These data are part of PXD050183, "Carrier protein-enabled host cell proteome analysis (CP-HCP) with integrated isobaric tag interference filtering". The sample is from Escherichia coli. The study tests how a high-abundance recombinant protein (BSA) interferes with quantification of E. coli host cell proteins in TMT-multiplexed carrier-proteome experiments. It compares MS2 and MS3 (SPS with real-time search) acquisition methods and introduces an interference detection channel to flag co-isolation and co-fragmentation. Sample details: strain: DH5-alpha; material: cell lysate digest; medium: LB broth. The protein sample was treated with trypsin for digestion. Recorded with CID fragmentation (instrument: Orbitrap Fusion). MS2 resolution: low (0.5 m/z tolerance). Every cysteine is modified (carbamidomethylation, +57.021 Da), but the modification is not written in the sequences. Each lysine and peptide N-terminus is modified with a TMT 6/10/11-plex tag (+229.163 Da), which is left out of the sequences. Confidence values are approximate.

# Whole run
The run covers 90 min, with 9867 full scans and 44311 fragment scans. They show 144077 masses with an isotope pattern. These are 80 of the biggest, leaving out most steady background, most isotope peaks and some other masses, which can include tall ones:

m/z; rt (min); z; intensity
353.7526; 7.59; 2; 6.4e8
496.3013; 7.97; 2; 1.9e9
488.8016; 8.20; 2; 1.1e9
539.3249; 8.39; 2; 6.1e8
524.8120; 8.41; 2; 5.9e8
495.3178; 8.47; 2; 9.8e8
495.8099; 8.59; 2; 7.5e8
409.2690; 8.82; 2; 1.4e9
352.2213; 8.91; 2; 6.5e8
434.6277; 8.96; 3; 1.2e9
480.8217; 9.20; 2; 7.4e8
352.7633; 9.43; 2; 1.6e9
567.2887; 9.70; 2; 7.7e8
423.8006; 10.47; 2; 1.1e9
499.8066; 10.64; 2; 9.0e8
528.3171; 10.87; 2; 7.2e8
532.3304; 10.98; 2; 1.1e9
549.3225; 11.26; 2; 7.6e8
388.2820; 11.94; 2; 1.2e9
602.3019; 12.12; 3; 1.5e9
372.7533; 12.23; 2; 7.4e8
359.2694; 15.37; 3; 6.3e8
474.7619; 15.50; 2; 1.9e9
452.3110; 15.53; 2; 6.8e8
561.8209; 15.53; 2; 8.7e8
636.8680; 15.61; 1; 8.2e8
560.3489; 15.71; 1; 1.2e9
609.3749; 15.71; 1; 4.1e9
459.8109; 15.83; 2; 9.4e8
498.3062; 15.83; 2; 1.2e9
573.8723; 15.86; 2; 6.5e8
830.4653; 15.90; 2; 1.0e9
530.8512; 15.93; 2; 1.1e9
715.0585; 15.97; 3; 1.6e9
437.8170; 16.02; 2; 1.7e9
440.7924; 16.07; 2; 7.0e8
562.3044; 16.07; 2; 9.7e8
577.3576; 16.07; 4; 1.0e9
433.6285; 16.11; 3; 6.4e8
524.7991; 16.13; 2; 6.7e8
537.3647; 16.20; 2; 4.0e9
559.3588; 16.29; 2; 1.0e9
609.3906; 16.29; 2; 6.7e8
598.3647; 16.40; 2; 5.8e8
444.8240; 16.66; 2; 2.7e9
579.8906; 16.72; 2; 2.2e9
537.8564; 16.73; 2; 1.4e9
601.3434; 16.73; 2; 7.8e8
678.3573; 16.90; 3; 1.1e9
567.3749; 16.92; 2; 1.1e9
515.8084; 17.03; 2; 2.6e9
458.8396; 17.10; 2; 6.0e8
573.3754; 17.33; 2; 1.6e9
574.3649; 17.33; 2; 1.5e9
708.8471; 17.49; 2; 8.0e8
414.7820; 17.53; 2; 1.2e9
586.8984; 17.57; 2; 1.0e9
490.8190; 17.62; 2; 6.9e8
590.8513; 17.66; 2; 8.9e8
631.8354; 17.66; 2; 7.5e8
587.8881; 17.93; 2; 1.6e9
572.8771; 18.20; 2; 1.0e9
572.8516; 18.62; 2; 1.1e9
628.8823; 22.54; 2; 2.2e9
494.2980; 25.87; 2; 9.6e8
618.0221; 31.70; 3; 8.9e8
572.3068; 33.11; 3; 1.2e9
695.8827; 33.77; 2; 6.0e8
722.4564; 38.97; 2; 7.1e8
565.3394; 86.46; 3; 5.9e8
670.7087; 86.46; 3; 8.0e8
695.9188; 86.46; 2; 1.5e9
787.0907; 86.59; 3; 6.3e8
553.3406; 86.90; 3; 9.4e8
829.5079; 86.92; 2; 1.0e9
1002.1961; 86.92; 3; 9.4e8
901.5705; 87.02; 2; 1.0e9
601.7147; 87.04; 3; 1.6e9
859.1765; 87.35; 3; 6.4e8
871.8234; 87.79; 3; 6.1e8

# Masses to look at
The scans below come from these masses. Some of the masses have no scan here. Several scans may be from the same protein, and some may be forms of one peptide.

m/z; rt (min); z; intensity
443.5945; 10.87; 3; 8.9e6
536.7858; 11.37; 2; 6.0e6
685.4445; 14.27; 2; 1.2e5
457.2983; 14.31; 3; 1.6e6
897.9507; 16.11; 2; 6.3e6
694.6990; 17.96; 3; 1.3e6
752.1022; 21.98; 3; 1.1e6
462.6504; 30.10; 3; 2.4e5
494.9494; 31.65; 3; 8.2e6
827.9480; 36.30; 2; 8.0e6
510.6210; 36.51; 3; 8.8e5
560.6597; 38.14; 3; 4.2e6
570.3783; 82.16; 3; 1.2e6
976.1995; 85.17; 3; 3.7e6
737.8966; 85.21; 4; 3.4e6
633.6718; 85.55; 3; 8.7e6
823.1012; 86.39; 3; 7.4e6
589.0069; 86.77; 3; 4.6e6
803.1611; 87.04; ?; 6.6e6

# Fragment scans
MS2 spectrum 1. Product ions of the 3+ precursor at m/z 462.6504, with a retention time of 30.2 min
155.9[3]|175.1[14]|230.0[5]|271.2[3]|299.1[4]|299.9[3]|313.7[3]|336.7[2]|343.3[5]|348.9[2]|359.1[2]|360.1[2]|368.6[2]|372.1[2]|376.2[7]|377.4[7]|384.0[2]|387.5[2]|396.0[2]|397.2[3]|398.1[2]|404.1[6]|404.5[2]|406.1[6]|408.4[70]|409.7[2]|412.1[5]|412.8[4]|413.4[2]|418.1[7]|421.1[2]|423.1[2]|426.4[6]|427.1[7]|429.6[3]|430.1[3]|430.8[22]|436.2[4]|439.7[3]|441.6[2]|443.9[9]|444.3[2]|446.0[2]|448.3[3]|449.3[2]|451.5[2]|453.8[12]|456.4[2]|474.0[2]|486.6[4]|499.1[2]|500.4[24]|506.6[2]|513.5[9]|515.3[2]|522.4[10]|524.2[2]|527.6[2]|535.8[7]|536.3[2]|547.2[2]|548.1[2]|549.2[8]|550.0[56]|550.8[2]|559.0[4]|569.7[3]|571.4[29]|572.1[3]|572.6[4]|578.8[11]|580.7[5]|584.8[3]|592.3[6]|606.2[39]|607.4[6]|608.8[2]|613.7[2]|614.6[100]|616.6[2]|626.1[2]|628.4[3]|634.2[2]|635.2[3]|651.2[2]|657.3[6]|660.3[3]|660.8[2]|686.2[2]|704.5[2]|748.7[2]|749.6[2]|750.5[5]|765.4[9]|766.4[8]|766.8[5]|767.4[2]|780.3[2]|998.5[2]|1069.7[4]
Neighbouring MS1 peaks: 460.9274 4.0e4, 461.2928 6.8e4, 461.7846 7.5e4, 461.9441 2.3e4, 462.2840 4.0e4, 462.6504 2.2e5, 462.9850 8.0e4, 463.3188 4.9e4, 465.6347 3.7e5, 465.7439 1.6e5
Putative peptide: LKDALVLR
Reliability: 99%
From: Putative DNA repair helicase RadD (radD, P33919)
Annotation: b3 2+ = 408.4 | b6 2+ = 550.0 | b7 2+ = 606.2 | y5 = 571.4 | y4 or b5 2+ = 500.4 | y1 = 175.1 | y7 2+ = 522.4 | y7-H2O 2+ = 513.5 | b4 2+ = 443.9 | b1 = 343.3

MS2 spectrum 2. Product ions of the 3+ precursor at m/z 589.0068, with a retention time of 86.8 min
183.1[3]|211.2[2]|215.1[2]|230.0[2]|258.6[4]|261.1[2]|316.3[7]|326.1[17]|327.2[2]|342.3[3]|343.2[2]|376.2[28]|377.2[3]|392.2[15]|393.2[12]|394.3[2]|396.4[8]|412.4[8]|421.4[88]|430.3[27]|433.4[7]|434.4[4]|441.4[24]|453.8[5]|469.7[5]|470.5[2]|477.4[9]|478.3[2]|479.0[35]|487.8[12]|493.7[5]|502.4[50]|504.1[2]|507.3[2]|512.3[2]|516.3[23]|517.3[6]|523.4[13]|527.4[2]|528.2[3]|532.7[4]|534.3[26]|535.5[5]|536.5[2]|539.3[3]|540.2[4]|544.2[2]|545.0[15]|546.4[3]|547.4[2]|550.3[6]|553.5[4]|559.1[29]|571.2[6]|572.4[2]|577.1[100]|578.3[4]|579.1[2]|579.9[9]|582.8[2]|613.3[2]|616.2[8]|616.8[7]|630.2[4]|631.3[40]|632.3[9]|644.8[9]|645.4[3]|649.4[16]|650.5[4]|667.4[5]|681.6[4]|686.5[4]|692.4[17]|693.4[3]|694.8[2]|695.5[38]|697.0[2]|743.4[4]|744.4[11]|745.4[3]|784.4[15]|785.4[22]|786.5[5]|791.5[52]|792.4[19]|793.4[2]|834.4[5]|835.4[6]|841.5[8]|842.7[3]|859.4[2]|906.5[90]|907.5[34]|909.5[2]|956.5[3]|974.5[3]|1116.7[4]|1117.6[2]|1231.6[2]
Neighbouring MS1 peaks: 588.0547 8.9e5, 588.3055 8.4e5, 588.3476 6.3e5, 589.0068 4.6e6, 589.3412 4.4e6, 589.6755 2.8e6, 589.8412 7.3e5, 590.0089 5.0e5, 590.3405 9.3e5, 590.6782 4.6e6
Putative peptide: YWLVDPLDGTK
Reliability: 99%
From: 3'(2'),5'-bisphosphate nucleotidase CysQ (cysQ, P22255)
Annotation: b5 = 906.5 | y6-H2O 2+ = 421.4 | b4 = 791.5 | b6 2+ = 502.4 | y4-H2O = 631.3 | b10 2+ = 695.5 | y7-H2O 2+ = 479.0 | b5 13C = 907.5 | b7 2+ = 559.1 | y1 = 376.2 | y6 2+ = 430.3 | y3 = 534.3 | y3-H2O = 516.3 | b4 13C = 792.4 | b3 = 692.4 | y4 = 649.4 | y7 2+ = 487.8 | b9 2+ = 644.8 | y2 = 477.4 | b4 2+ = 396.4 | b8 2+ = 616.2 | y6-H2O = 841.5 | b5 2+ = 453.8 | y3 13C = 535.5 | b7 = 1116.7 | y4 13C = 650.5 | y7 = 974.5 | b3 13C = 693.4 | y1 13C = 377.2 | y7-H2O = 956.5 | y6-H2O 13C = 842.7 | y6 = 859.4 | b8 = 1231.6 | b7 13C = 1117.6 | y2 13C = 478.3

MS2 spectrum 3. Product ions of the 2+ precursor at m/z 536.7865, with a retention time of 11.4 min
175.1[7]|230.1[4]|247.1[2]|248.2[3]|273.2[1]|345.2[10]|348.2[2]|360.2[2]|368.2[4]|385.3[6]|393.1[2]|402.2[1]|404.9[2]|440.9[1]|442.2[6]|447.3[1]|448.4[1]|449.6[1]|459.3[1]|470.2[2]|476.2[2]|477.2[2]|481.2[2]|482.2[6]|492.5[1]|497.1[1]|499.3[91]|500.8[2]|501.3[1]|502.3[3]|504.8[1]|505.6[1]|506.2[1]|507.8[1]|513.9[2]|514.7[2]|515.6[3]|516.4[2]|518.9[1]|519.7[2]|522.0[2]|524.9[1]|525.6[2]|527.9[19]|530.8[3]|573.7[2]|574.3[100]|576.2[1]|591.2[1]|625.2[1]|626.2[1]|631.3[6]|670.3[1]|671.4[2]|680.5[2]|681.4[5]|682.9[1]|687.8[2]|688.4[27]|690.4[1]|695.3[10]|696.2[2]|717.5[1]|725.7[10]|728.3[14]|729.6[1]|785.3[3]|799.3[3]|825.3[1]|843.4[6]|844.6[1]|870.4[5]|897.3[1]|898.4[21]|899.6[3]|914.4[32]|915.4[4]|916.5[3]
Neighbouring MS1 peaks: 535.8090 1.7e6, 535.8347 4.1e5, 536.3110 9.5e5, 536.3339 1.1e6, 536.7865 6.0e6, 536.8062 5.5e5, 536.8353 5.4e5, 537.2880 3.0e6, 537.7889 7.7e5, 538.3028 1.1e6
Putative peptide: DGGDNPLR
Reliability: 99%
From: Beta sliding clamp (dnaN, P0A990)
Annotation: b4 = 574.3 | y4 = 499.3 | b5 = 688.4 | b7 = 898.4 | p-H2O 2+ = 527.9 | y7 = 728.3 | b1 = 345.2 | y1 = 175.1 | y4-NH3 = 482.2 | y3 = 385.3 | a7 = 870.4 | y3-NH3 = 368.2 | b7 13C = 899.6 | b6 = 785.3

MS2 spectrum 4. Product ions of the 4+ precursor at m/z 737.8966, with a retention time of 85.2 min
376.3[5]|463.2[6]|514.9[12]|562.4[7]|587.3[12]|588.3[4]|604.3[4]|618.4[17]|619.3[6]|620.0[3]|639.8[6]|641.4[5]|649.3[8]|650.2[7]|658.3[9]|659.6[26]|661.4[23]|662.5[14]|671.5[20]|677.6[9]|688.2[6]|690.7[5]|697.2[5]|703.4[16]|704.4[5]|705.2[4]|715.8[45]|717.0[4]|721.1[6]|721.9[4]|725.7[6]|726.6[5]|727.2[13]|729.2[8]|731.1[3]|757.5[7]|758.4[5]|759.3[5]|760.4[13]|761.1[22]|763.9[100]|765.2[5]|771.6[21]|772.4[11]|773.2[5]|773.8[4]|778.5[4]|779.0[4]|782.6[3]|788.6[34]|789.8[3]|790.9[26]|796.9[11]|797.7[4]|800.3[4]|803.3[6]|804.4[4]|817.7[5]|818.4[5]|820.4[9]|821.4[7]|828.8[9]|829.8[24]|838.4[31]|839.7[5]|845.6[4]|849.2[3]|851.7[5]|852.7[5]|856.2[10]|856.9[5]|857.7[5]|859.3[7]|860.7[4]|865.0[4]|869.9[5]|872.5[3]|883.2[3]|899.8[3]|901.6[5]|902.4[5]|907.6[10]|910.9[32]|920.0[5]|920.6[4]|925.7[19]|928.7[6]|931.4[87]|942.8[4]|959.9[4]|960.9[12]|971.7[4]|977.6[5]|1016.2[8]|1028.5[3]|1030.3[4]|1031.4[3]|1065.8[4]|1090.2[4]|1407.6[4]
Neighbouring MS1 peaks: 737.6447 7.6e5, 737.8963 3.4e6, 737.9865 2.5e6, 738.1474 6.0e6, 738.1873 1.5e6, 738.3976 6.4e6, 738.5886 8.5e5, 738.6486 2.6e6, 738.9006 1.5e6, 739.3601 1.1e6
Putative peptide: NAGDAIMQVYDGTKPMDVVSK, carrying a sodium ion in place of a proton (+21.982 Da) at an undetermined site
Reliability: 90%
From: 3'(2'),5'-bisphosphate nucleotidase CysQ (cysQ, P22255)
Annotation: b11 2+ = 715.8 | y17 3+ = 788.6 | y12 2+ = 910.9 | y4 = 661.4 | b6 = 771.6 | y10 2+ = 760.4 | b4 = 587.3 | y6 = 907.6 | b5 = 658.3 | y11 2+ = 828.8 | y3 = 562.4 | y2 = 463.2 | b7 = 902.4 | y1 = 376.3 | b4 13C = 588.3

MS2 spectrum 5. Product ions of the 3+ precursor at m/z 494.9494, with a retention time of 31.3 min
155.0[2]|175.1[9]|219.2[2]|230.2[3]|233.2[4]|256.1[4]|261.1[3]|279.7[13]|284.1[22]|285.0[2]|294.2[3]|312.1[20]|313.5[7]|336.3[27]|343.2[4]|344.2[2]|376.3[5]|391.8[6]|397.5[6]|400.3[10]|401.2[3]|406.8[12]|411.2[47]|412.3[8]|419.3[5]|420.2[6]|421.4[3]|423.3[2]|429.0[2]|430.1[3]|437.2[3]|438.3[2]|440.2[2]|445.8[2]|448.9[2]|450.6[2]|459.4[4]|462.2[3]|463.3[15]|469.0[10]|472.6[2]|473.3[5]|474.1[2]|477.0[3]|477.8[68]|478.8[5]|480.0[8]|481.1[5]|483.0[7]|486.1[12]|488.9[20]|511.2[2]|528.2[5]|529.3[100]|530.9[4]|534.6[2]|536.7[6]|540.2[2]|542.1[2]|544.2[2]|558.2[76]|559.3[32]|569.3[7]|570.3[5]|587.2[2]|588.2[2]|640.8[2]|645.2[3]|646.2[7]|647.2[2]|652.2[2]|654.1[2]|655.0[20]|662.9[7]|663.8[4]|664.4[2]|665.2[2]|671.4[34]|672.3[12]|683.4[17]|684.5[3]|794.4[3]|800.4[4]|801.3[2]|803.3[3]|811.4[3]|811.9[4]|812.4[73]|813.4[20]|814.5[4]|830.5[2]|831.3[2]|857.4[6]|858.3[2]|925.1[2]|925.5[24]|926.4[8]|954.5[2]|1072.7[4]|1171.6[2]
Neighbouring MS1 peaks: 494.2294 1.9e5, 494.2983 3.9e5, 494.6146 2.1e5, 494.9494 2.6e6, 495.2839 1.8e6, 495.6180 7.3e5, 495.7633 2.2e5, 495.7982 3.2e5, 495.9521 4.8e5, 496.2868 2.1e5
Putative peptide: GLEPGELFVHR
Reliability: 99%
From: Carbonic anhydrase 2 (can, P61517)
Annotation: b3 = 529.3 | y4 = 558.2 | b6 = 812.4 | y8 2+ = 477.8 | y3 = 411.2 | y5 = 671.4 | y4 13C = 559.3 | y5 2+ = 336.3 | b7 = 925.5 | y2 = 312.1 | p-H2O 3+ = 488.9 | b6 13C = 813.4 | b10 2+ = 655.0 | b5 = 683.4 | b7 2+ = 463.3 | y4 2+ = 279.7 | b6 2+ = 406.8 | y5 13C = 672.3 | b2 = 400.3 | y8-H2O 2+ = 469.0 | y1 = 175.1 | b7 13C = 926.4 | y3 13C = 412.3 | y7 = 857.4 | y6 = 800.4 | b8 = 1072.7 | b5 13C = 684.5 | b2 13C = 401.2 | b9 = 1171.6 | b3-H2O = 511.2 | y6 13C = 801.3 | y8 = 954.5 | y7 13C = 858.3

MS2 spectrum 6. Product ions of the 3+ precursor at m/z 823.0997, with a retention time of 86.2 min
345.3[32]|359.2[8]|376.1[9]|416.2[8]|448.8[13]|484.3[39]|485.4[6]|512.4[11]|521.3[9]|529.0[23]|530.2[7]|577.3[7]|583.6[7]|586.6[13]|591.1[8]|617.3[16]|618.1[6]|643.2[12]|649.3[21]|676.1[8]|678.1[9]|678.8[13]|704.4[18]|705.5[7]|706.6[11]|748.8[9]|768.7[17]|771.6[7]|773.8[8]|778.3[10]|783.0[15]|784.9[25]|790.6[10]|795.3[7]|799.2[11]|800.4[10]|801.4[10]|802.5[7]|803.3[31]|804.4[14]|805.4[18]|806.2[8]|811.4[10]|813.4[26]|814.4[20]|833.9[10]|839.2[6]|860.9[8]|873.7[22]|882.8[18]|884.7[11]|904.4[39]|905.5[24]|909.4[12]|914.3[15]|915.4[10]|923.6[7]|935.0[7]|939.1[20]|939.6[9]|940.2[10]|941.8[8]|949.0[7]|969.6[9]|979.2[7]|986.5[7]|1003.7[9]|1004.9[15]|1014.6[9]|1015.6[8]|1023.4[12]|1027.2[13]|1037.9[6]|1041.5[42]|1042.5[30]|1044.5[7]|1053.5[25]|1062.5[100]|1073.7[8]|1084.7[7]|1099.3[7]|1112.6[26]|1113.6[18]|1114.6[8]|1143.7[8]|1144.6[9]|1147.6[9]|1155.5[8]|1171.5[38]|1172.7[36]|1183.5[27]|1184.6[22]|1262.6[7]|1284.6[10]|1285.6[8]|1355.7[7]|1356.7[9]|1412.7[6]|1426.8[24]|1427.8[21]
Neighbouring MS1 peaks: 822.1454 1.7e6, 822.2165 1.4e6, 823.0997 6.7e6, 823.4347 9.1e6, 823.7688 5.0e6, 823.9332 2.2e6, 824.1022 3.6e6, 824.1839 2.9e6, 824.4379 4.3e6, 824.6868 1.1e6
Putative peptide: ADNSPVTAADIAAHTVIMDGLR
Reliability: 99%
From: 3'(2'),5'-bisphosphate nucleotidase CysQ (cysQ, P22255)
Annotation: b19 2+ = 1062.5 | y9 = 1041.5 | y8 = 904.4 | b10 = 1171.5 | y3 = 345.3 | y7 = 803.3 | y9 13C = 1042.5 | b6 = 813.4 | y10 = 1112.6 | y8 13C = 905.5 | b13 = 1426.8 | b13 13C = 1427.8 | b17 2+ = 939.1 | y6 = 704.4 | y10 13C = 1113.6 | b4 = 617.3 | y7 13C = 804.4 | b12 2+ or y20-H2O 3+ = 678.8 | y13 2+ = 706.6 | b11 = 1284.6 | b21 2+ = 1147.6 | y19 2+ = 969.6 | y9 2+ = 521.3 | b2 = 416.2 | b11 13C = 1285.6 | y5 = 591.1 | b12 = 1355.7 | y6 13C = 705.5 | b6-H2O = 795.3 | b4 13C = 618.1

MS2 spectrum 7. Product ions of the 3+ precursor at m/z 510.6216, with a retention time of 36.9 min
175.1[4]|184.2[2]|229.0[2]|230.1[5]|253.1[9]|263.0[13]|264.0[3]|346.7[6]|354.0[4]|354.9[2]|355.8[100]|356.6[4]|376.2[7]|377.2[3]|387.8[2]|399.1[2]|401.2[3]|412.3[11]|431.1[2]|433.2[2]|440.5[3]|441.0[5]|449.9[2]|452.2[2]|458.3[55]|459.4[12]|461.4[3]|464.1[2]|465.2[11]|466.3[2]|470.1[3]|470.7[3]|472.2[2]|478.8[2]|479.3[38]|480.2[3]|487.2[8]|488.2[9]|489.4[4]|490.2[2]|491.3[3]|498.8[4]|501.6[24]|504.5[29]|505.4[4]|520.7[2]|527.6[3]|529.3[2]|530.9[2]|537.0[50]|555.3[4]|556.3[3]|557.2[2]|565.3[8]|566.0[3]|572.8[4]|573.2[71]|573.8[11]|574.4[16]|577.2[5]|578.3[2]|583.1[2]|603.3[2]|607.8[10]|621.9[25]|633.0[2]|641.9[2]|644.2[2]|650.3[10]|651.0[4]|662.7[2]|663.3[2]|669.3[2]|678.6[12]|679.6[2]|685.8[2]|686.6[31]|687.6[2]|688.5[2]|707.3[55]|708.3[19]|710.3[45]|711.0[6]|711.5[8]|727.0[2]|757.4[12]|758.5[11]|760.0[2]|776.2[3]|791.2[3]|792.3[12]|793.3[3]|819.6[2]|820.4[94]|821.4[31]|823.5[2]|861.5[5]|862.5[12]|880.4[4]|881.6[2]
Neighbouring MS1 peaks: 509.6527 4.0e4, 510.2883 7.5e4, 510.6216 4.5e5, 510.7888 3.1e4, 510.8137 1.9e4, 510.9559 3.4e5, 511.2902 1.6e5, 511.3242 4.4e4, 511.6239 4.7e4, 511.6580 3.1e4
Putative peptide: WAYGIHDGLLR
Reliability: 99%
From: Carbonic anhydrase 2 (can, P61517)
Annotation: y6 2+ = 355.8 | b5 = 820.4 | y5 = 573.2 | y4 = 458.3 | b4 = 707.3 | b7 2+ = 537.0 | y6 = 710.3 | b6 2+ = 479.3 | b5 13C = 821.4 | b9 2+ = 621.9 | b4 13C = 708.3 | b10 2+ = 678.6 | y8-H2O = 862.5 | y4 13C = 459.4 | y7 2+ = 412.3 | b3 = 650.3 | b2 = 487.2 | b8 2+ = 565.3 | y1 = 175.1 | y8 = 880.4 | y3 = 401.2 | y7 = 823.5

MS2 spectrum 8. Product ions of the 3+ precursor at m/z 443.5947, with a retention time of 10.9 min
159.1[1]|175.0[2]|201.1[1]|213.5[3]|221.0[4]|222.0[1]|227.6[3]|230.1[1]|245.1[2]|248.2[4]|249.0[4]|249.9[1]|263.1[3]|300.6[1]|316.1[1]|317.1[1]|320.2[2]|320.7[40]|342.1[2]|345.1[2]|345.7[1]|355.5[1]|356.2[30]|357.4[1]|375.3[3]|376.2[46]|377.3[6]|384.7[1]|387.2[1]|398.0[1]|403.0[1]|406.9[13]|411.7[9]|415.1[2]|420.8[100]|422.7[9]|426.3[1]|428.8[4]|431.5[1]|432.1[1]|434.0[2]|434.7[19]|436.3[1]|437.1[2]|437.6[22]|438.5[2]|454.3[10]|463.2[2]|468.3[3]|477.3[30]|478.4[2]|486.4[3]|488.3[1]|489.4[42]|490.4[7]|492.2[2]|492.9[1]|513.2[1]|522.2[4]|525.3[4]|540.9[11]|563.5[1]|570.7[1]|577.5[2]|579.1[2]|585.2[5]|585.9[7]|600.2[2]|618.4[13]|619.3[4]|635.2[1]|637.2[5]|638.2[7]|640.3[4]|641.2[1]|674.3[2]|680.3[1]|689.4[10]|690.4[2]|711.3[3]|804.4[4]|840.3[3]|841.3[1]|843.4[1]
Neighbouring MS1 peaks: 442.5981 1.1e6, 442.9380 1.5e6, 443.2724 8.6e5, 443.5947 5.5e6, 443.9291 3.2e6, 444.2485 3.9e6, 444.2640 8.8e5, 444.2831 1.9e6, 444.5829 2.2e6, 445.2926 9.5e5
Putative peptide: SHADAELK
Reliability: 99%
From: 3'(2'),5'-bisphosphate nucleotidase CysQ (cysQ, P22255)
Annotation: b6 2+ = 420.8 | y1 = 376.2 | y2 = 489.4 | b4 2+ = 320.7 | b7 2+ = 477.3 | b5 2+ = 356.2 | p-H2O 3+ = 437.6 | y3 = 618.4 | b2 = 454.3 | y4 = 689.4 | b6-H2O 2+ = 411.7 | y2 13C = 490.4 | y1 13C = 377.3 | b3 = 525.3 | y3 13C = 619.3 | b4 = 640.3 | y5 = 804.4 | b2 2+ = 227.6 | b6 = 840.3 | b5 = 711.3 | y4 13C = 690.4 | b4 13C = 641.2 | b6 13C = 841.3

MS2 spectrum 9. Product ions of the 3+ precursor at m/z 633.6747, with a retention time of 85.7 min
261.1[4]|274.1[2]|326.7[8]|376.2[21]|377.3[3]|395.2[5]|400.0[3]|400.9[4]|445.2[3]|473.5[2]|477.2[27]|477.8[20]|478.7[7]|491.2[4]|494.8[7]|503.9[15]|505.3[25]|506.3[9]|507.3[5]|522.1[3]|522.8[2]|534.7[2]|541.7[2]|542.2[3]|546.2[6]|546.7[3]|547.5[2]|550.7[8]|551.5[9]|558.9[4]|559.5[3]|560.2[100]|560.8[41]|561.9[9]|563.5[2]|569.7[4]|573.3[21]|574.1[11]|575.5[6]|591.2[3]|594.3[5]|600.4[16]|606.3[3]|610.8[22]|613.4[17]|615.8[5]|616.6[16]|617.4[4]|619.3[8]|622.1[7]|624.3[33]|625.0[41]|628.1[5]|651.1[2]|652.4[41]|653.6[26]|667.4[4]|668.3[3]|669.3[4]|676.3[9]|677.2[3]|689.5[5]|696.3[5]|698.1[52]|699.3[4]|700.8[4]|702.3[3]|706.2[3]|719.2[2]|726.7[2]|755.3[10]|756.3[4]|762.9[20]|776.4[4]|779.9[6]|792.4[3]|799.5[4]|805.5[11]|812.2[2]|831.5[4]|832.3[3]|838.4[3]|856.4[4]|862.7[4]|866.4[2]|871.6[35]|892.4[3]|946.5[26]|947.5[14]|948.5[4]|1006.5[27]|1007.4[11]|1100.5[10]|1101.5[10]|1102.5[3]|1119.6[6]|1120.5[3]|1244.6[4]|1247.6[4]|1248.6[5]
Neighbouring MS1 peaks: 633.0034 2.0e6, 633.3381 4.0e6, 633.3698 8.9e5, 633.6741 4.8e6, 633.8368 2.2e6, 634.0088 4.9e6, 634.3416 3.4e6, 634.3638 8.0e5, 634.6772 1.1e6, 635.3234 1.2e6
Putative peptide: MLVEEDPGFFEK
Reliability: 99%
From: Carbonic anhydrase 2 (can, P61517)
Annotation: b10 2+ = 698.1 | y3 = 652.4 | b9 2+ = 624.3 | y6 2+ = 477.2 | b6 = 946.5 | y2 = 505.3 | b3 = 573.3 | y1 = 376.2 | b11 2+ = 762.9 | b6 13C = 947.5 | b8 = 1100.5 | y2 13C = 506.3 | b8 2+ = 550.7 | b9 = 1247.6 | b5 = 831.5 | y5 = 856.4 | y4 = 799.5 | y1 13C = 377.3 | b5 13C = 832.3

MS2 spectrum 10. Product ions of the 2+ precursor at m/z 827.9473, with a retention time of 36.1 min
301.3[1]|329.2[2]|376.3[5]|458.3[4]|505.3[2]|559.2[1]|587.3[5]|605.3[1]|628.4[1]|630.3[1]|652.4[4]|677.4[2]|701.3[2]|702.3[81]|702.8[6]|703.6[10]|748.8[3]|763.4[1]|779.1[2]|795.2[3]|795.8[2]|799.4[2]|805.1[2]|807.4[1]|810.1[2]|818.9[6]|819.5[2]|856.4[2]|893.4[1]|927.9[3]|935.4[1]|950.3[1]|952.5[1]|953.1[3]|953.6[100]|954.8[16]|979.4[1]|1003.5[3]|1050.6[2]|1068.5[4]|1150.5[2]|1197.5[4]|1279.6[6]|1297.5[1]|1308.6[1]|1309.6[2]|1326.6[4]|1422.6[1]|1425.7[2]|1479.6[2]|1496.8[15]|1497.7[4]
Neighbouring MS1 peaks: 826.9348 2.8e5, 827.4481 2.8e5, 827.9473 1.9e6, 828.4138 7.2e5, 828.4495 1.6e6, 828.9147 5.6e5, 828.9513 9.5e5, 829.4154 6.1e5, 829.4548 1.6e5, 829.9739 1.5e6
Compared with scan 9, the neutral mass is about 244.12 Da lighter. Recurring here: that scan's y1, y2 and y3. Moved by the same mass: scan 9's b3 to 329.2 (b1 here), b5 to 587.3 (b3 here), b6 to 702.3 (b4 here), b9 to 1003.5 (b7 here).
Putative peptide: VEEDPGFFEK
Reliability: 99%
From: Carbonic anhydrase 2 (can, P61517)
Annotation: y6 = 953.6 | b4 = 702.3 | p-H2O 2+ = 818.9 | b9 = 1279.6 | b3 = 587.3 | y1 = 376.3 | y7 = 1068.5 | y8 = 1197.5 | b2 = 458.3 | y9 = 1326.6 | y3 = 652.4 | b7 = 1003.5 | y9-NH3 = 1309.6 | y2 = 505.3 | b1 = 329.2 | y7-H2O = 1050.6 | a1 = 301.3 | y9-H2O = 1308.6

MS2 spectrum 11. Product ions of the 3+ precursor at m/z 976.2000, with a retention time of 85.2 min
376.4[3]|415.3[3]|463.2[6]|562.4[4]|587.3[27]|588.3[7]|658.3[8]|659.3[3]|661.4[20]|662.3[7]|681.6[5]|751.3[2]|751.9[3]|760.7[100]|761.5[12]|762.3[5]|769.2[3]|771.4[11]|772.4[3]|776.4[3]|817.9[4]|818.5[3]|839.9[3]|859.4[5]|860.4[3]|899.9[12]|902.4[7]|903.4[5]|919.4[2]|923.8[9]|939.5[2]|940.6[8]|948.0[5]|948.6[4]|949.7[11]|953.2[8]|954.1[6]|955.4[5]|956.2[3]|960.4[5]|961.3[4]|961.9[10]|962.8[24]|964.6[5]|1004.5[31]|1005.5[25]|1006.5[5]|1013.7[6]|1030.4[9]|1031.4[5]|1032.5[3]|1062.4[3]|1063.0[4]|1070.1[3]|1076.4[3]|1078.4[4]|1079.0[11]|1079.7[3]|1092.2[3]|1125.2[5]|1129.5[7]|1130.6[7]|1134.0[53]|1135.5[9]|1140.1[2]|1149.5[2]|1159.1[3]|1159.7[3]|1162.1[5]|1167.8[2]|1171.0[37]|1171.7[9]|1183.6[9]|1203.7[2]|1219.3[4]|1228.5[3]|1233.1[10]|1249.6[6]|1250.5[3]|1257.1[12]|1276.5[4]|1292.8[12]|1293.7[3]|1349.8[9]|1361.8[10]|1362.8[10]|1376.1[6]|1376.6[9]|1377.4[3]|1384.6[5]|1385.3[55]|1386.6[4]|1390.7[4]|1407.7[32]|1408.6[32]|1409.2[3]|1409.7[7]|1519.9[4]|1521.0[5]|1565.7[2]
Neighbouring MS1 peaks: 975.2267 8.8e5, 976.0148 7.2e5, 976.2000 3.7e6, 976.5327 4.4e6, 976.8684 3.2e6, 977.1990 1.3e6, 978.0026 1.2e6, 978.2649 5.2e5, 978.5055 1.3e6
Relative to scan 4, this peptide measures about 21.98 Da lighter. The peaks in common include scan 4's b4, b5, b6, b7, y2, y3, y4 and y10 2+. Moved by the same mass, divided by the ion's charge: that scan's y11 2+ to 817.9, y12 2+ to 899.9.
Putative peptide: NAGDAIMQVYDGTKPMDVVSK
Reliability: 99%
From: 3'(2'),5'-bisphosphate nucleotidase CysQ (cysQ, P22255)
Annotation: y10 2+ = 760.7 | b17 2+ = 1134.0 | y17 2+ = 1171.0 | b11 = 1407.7 | b11 13C = 1408.6 | y7 = 1004.5 | b4 = 587.3 | y7 13C = 1005.5 | y4 = 661.4 | y12 2+ = 899.9 | y19 2+ = 1257.1 | y15 2+ = 1079.0 | b6 = 771.4 | b14 2+ = 961.9 | y8 = 1361.8 | y8 13C = 1362.8 | b19 2+ = 1233.1 | b8 = 1030.4 | y16 2+ = 1135.5 | b5 = 658.3 | b7 = 902.4 | b9 = 1129.5 | y4 13C = 662.3 | b4 13C = 588.3 | y2 = 463.2 | b8 13C = 1031.4 | b7 13C = 903.4 | y10 = 1519.9 | y3 = 562.4 | y11 2+ = 817.9 | b6 13C = 772.4 | y5 = 776.4 | b5 13C = 659.3 | b2 = 415.3 | b13 = 1565.7

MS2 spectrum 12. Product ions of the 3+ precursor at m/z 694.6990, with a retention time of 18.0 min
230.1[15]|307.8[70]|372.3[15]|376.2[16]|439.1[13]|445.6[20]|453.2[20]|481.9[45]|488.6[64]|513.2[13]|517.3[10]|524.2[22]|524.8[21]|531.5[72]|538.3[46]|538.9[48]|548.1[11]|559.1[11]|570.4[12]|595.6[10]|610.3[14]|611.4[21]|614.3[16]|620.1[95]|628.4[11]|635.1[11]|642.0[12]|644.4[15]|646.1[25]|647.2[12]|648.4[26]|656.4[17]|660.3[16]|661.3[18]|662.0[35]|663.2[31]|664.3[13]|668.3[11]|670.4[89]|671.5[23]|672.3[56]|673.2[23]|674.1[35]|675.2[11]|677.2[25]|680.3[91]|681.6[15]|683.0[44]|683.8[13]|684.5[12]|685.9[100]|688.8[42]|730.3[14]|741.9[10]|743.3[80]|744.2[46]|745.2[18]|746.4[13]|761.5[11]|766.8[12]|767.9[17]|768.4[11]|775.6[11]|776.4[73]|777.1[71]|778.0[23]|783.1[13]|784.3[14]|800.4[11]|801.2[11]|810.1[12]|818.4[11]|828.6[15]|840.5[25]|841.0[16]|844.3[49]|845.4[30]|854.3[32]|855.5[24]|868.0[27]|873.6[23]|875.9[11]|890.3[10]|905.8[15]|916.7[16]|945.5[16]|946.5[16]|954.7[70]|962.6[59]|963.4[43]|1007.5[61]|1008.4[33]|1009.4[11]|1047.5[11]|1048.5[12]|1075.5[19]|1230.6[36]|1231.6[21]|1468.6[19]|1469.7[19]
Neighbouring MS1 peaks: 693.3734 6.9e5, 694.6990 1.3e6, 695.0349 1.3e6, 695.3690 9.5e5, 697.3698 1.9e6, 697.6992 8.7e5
Putative peptide: RLDYQGIYTPDQVER
Reliability: 99%
From: Large ribosomal RNA subunit accumulation protein YceD (yceD, P0AB30)
Annotation: b8 2+ = 620.1 | b9 2+ = 670.4 | y6 = 743.3 | b11 2+ = 776.4 | y4 = 531.5 | b3 2+ = 307.8 | b14 2+ = 954.7 | y8 = 1007.5 | b6 = 962.6 | y7 = 844.3 | y6 13C = 744.2 | b7 2+ = 538.3 | b6 2+ = 481.9 | b6 13C = 963.4 | p-H2O 3+ = 688.8 | y8 13C = 1008.4 | y7 13C = 845.4 | y5 = 646.1 | b5 2+ = 453.2 | y12 13C = 1469.7 | b7 = 1075.5 | y12 = 1468.6 | b6-NH3 or b14-H2O 2+ = 945.5 | b3 = 614.3 | y6 2+ = 372.3 | y4-H2O = 513.2 | y5 13C = 647.2 | b13 2+ = 890.3

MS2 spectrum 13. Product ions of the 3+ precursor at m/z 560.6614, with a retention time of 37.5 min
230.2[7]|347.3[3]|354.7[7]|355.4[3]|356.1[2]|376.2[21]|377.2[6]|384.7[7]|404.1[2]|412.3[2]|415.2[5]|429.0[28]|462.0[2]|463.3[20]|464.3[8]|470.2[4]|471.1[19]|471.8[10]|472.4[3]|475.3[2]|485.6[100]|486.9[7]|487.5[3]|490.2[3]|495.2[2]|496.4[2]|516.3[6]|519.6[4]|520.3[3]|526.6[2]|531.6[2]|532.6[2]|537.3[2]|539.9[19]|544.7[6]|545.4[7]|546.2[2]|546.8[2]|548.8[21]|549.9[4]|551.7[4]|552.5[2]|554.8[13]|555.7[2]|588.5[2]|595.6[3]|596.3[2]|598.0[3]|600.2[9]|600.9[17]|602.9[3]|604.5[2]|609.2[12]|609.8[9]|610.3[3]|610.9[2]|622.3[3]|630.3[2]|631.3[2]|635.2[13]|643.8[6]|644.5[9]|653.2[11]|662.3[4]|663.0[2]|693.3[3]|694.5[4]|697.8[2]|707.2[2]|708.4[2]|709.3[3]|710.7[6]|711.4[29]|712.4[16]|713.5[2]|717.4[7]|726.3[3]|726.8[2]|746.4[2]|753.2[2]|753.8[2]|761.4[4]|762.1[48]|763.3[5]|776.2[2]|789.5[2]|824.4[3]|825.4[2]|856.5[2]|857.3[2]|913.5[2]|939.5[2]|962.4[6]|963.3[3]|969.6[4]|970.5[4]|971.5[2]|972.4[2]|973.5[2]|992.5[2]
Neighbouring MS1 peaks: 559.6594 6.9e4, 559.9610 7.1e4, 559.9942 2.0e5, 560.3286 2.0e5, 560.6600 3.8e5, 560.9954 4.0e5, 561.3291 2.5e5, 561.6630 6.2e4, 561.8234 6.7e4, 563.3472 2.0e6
Putative peptide: AHVGDFIFTSK
Reliability: 90%
From: Beta sliding clamp (dnaN, P0A990)
Annotation: b7 2+ = 485.6 | y4 = 711.4 | b6 2+ = 429.0 | y1 = 376.2 | y2 = 463.3 | y4 13C = 712.4 | p-H2O 3+ = 554.8 | b9 2+ = 609.2 | b10 2+ = 653.2 | y2 13C = 464.3 | y1 13C = 377.2 | b7 = 969.6 | b5 = 709.3 | y5 = 824.4 | b3 = 537.3 | y5 13C = 825.4

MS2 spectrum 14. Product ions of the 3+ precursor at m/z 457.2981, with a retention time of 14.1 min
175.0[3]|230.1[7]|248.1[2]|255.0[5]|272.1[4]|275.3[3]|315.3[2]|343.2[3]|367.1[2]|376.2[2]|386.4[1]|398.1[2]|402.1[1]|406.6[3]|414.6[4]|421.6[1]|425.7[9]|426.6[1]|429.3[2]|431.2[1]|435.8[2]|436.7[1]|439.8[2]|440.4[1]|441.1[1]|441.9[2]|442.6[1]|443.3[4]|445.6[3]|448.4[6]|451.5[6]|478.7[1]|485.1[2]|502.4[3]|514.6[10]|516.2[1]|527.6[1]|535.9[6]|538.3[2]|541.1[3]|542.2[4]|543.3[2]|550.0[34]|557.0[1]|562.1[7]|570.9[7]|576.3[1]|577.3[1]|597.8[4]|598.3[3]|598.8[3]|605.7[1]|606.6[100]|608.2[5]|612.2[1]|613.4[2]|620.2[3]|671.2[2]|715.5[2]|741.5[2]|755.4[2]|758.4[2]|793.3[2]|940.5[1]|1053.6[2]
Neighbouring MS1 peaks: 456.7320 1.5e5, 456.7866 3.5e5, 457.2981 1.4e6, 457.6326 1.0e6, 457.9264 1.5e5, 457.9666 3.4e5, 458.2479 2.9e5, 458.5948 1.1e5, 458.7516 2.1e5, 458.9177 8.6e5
Putative peptide: LAQAQKPR
Reliability: 99%
From: Carbonic anhydrase 2 (can, P61517)
Annotation: b6 2+ = 550.0 | y7 2+ = 514.6 | y2-NH3 = 255.0 | y2 = 272.1 | b3 = 542.2 | b1 = 343.2 | b7 2+ = 598.3 | y1 = 175.0 | b4 = 613.4

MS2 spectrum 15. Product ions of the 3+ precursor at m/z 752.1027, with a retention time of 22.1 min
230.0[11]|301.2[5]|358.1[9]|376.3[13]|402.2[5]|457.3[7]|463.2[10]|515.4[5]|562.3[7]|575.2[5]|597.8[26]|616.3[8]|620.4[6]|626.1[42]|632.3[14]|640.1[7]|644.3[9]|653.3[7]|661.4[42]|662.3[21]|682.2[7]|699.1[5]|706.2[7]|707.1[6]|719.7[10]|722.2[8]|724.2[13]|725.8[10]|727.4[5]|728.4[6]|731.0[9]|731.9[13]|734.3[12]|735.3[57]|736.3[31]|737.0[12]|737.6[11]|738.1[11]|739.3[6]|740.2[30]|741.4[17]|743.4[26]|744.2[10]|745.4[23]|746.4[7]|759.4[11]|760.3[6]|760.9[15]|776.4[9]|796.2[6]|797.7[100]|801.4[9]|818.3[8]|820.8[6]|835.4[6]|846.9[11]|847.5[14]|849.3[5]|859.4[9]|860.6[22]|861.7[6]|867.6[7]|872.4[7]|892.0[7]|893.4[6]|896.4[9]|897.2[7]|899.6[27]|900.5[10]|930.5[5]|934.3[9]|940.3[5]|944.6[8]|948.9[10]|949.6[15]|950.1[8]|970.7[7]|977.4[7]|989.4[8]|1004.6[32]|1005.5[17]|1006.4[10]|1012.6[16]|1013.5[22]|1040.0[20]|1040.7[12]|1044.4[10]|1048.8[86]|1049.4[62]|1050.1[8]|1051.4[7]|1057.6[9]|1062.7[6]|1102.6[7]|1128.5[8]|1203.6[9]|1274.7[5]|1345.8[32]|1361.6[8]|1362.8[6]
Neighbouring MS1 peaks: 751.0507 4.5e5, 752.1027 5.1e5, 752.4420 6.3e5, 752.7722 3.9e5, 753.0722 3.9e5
Relative to scan 11, the neutral mass is about 672.29 Da lighter. Shared peaks include that scan's y3, y4, y5, y7, y8, y10 2+, y11 2+ and y12 2+. Shifted by that mass, divided by the ion's charge: scan 11's b8 to 358.1 (b1 here), b9 to 457.3 (b2 here), b11 to 735.3 (b4 here), b13 to 893.4 (b6 here), b14 2+ to 626.1 (b7 2+ here).
Putative peptide: QVYDGTKPMDVVSK
Reliability: 99%
From: 3'(2'),5'-bisphosphate nucleotidase CysQ (cysQ, P22255)
Annotation: b10 2+ = 797.7 | b4 = 735.3 | b7 2+ = 626.1 | y4 = 661.4 | y7 = 1004.6 | b4 13C = 736.3 | b9 2+ = 740.2 | y12 2+ = 899.6 | y4 13C = 662.3 | y7 13C = 1005.5 | y10 2+ = 760.9 | y1 = 376.3 | y9 2+ = 731.9 | y5-NH3 = 759.4 | b11 2+ = 846.9 | y13 2+ = 948.9 | y2 = 463.2 | y5 = 776.4 | y4-NH3 = 644.3 | b1 = 358.1 | b9-H2O 2+ = 731.0 | b12 2+ = 896.4 | y11 2+ = 818.3 | y8 = 1361.6 | y3 = 562.3 | b2 = 457.3 | b3 = 620.4 | b6 = 893.4 | y8 13C = 1362.8

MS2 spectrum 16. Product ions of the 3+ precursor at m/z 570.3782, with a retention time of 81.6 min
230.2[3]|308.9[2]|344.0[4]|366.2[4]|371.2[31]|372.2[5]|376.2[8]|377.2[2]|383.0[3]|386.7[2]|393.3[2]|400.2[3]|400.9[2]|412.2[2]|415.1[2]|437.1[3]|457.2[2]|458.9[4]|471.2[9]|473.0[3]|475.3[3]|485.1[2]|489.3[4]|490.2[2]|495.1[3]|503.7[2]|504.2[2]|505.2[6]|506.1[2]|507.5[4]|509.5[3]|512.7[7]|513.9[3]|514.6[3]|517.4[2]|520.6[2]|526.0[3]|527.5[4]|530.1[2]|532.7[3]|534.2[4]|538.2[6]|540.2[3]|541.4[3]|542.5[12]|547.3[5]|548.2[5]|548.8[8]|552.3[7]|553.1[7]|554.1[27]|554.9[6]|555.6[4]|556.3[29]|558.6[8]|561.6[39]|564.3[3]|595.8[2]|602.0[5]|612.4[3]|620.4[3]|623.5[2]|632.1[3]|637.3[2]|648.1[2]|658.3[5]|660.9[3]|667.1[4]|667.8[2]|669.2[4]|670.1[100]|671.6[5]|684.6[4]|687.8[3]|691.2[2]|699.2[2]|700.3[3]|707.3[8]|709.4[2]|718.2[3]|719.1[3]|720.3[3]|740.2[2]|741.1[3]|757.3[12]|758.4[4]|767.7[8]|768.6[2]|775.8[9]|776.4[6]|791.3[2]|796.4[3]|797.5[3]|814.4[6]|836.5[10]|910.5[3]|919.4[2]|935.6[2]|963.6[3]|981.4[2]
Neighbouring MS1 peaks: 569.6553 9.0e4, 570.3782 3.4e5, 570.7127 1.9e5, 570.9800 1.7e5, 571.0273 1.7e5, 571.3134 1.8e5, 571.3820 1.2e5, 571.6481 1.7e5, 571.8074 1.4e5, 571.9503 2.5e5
Putative peptide: VKLPLTLDPVR
Reliability: 95%
From: Large ribosomal RNA subunit accumulation protein YceD (yceD, P0AB30)
Annotation: b8 2+ = 670.1 | y3 = 371.2 | b6 2+ = 556.3 | y3 13C = 372.2 | y6 = 700.3 | y8 = 910.5

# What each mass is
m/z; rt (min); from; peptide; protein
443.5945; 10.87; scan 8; SHADAELK; cysQ
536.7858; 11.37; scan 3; DGGDNPLR; dnaN
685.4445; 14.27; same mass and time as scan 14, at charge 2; LAQAQKPR; can
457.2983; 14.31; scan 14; LAQAQKPR; can
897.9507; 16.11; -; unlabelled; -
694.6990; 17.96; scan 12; RLDYQGIYTPDQVER; yceD
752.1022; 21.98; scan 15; QVYDGTKPMDVVSK; cysQ
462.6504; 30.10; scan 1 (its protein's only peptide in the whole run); LKDALVLR; radD (rests on one peptide)
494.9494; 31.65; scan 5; GLEPGELFVHR; can
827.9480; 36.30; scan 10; VEEDPGFFEK; can
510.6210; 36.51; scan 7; WAYGIHDGLLR; can
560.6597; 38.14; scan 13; AHVGDFIFTSK; dnaN
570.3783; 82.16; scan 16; VKLPLTLDPVR; yceD
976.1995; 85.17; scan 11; NAGDAIMQVYDGTKPMDVVSK; cysQ
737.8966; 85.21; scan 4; NAGDAIMQVYDGTKPMDVVSK + a sodium ion in place of a proton (+21.982 Da) (site open); cysQ
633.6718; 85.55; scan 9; MLVEEDPGFFEK; can
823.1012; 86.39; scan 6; ADNSPVTAADIAAHTVIMDGLR; cysQ
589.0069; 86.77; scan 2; YWLVDPLDGTK; cysQ
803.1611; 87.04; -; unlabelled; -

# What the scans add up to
- Scans 2, 4, 6, 8, 11 and 15: 5 peptides of 3'(2'),5'-bisphosphate nucleotidase CysQ (cysQ, P22255). These scans cover residues 11-53, 79-89 and 157-164 of its 246 residues.
- Scans 3 and 13: 2 peptides of Beta sliding clamp (dnaN, P0A990). These scans cover residues 208-215 and 225-235 of its 366 residues.
- Scans 5, 7, 9, 10 and 14: 5 peptides of Carbonic anhydrase 2 (can, P61517). These scans cover residues 17-36, 54-64 and 179-189 of its 220 residues.
- Scans 12 and 16: 2 peptides of Large ribosomal RNA subunit accumulation protein YceD (yceD, P0AB30). These scans cover residues 4-14 and 19-33 of its 173 residues.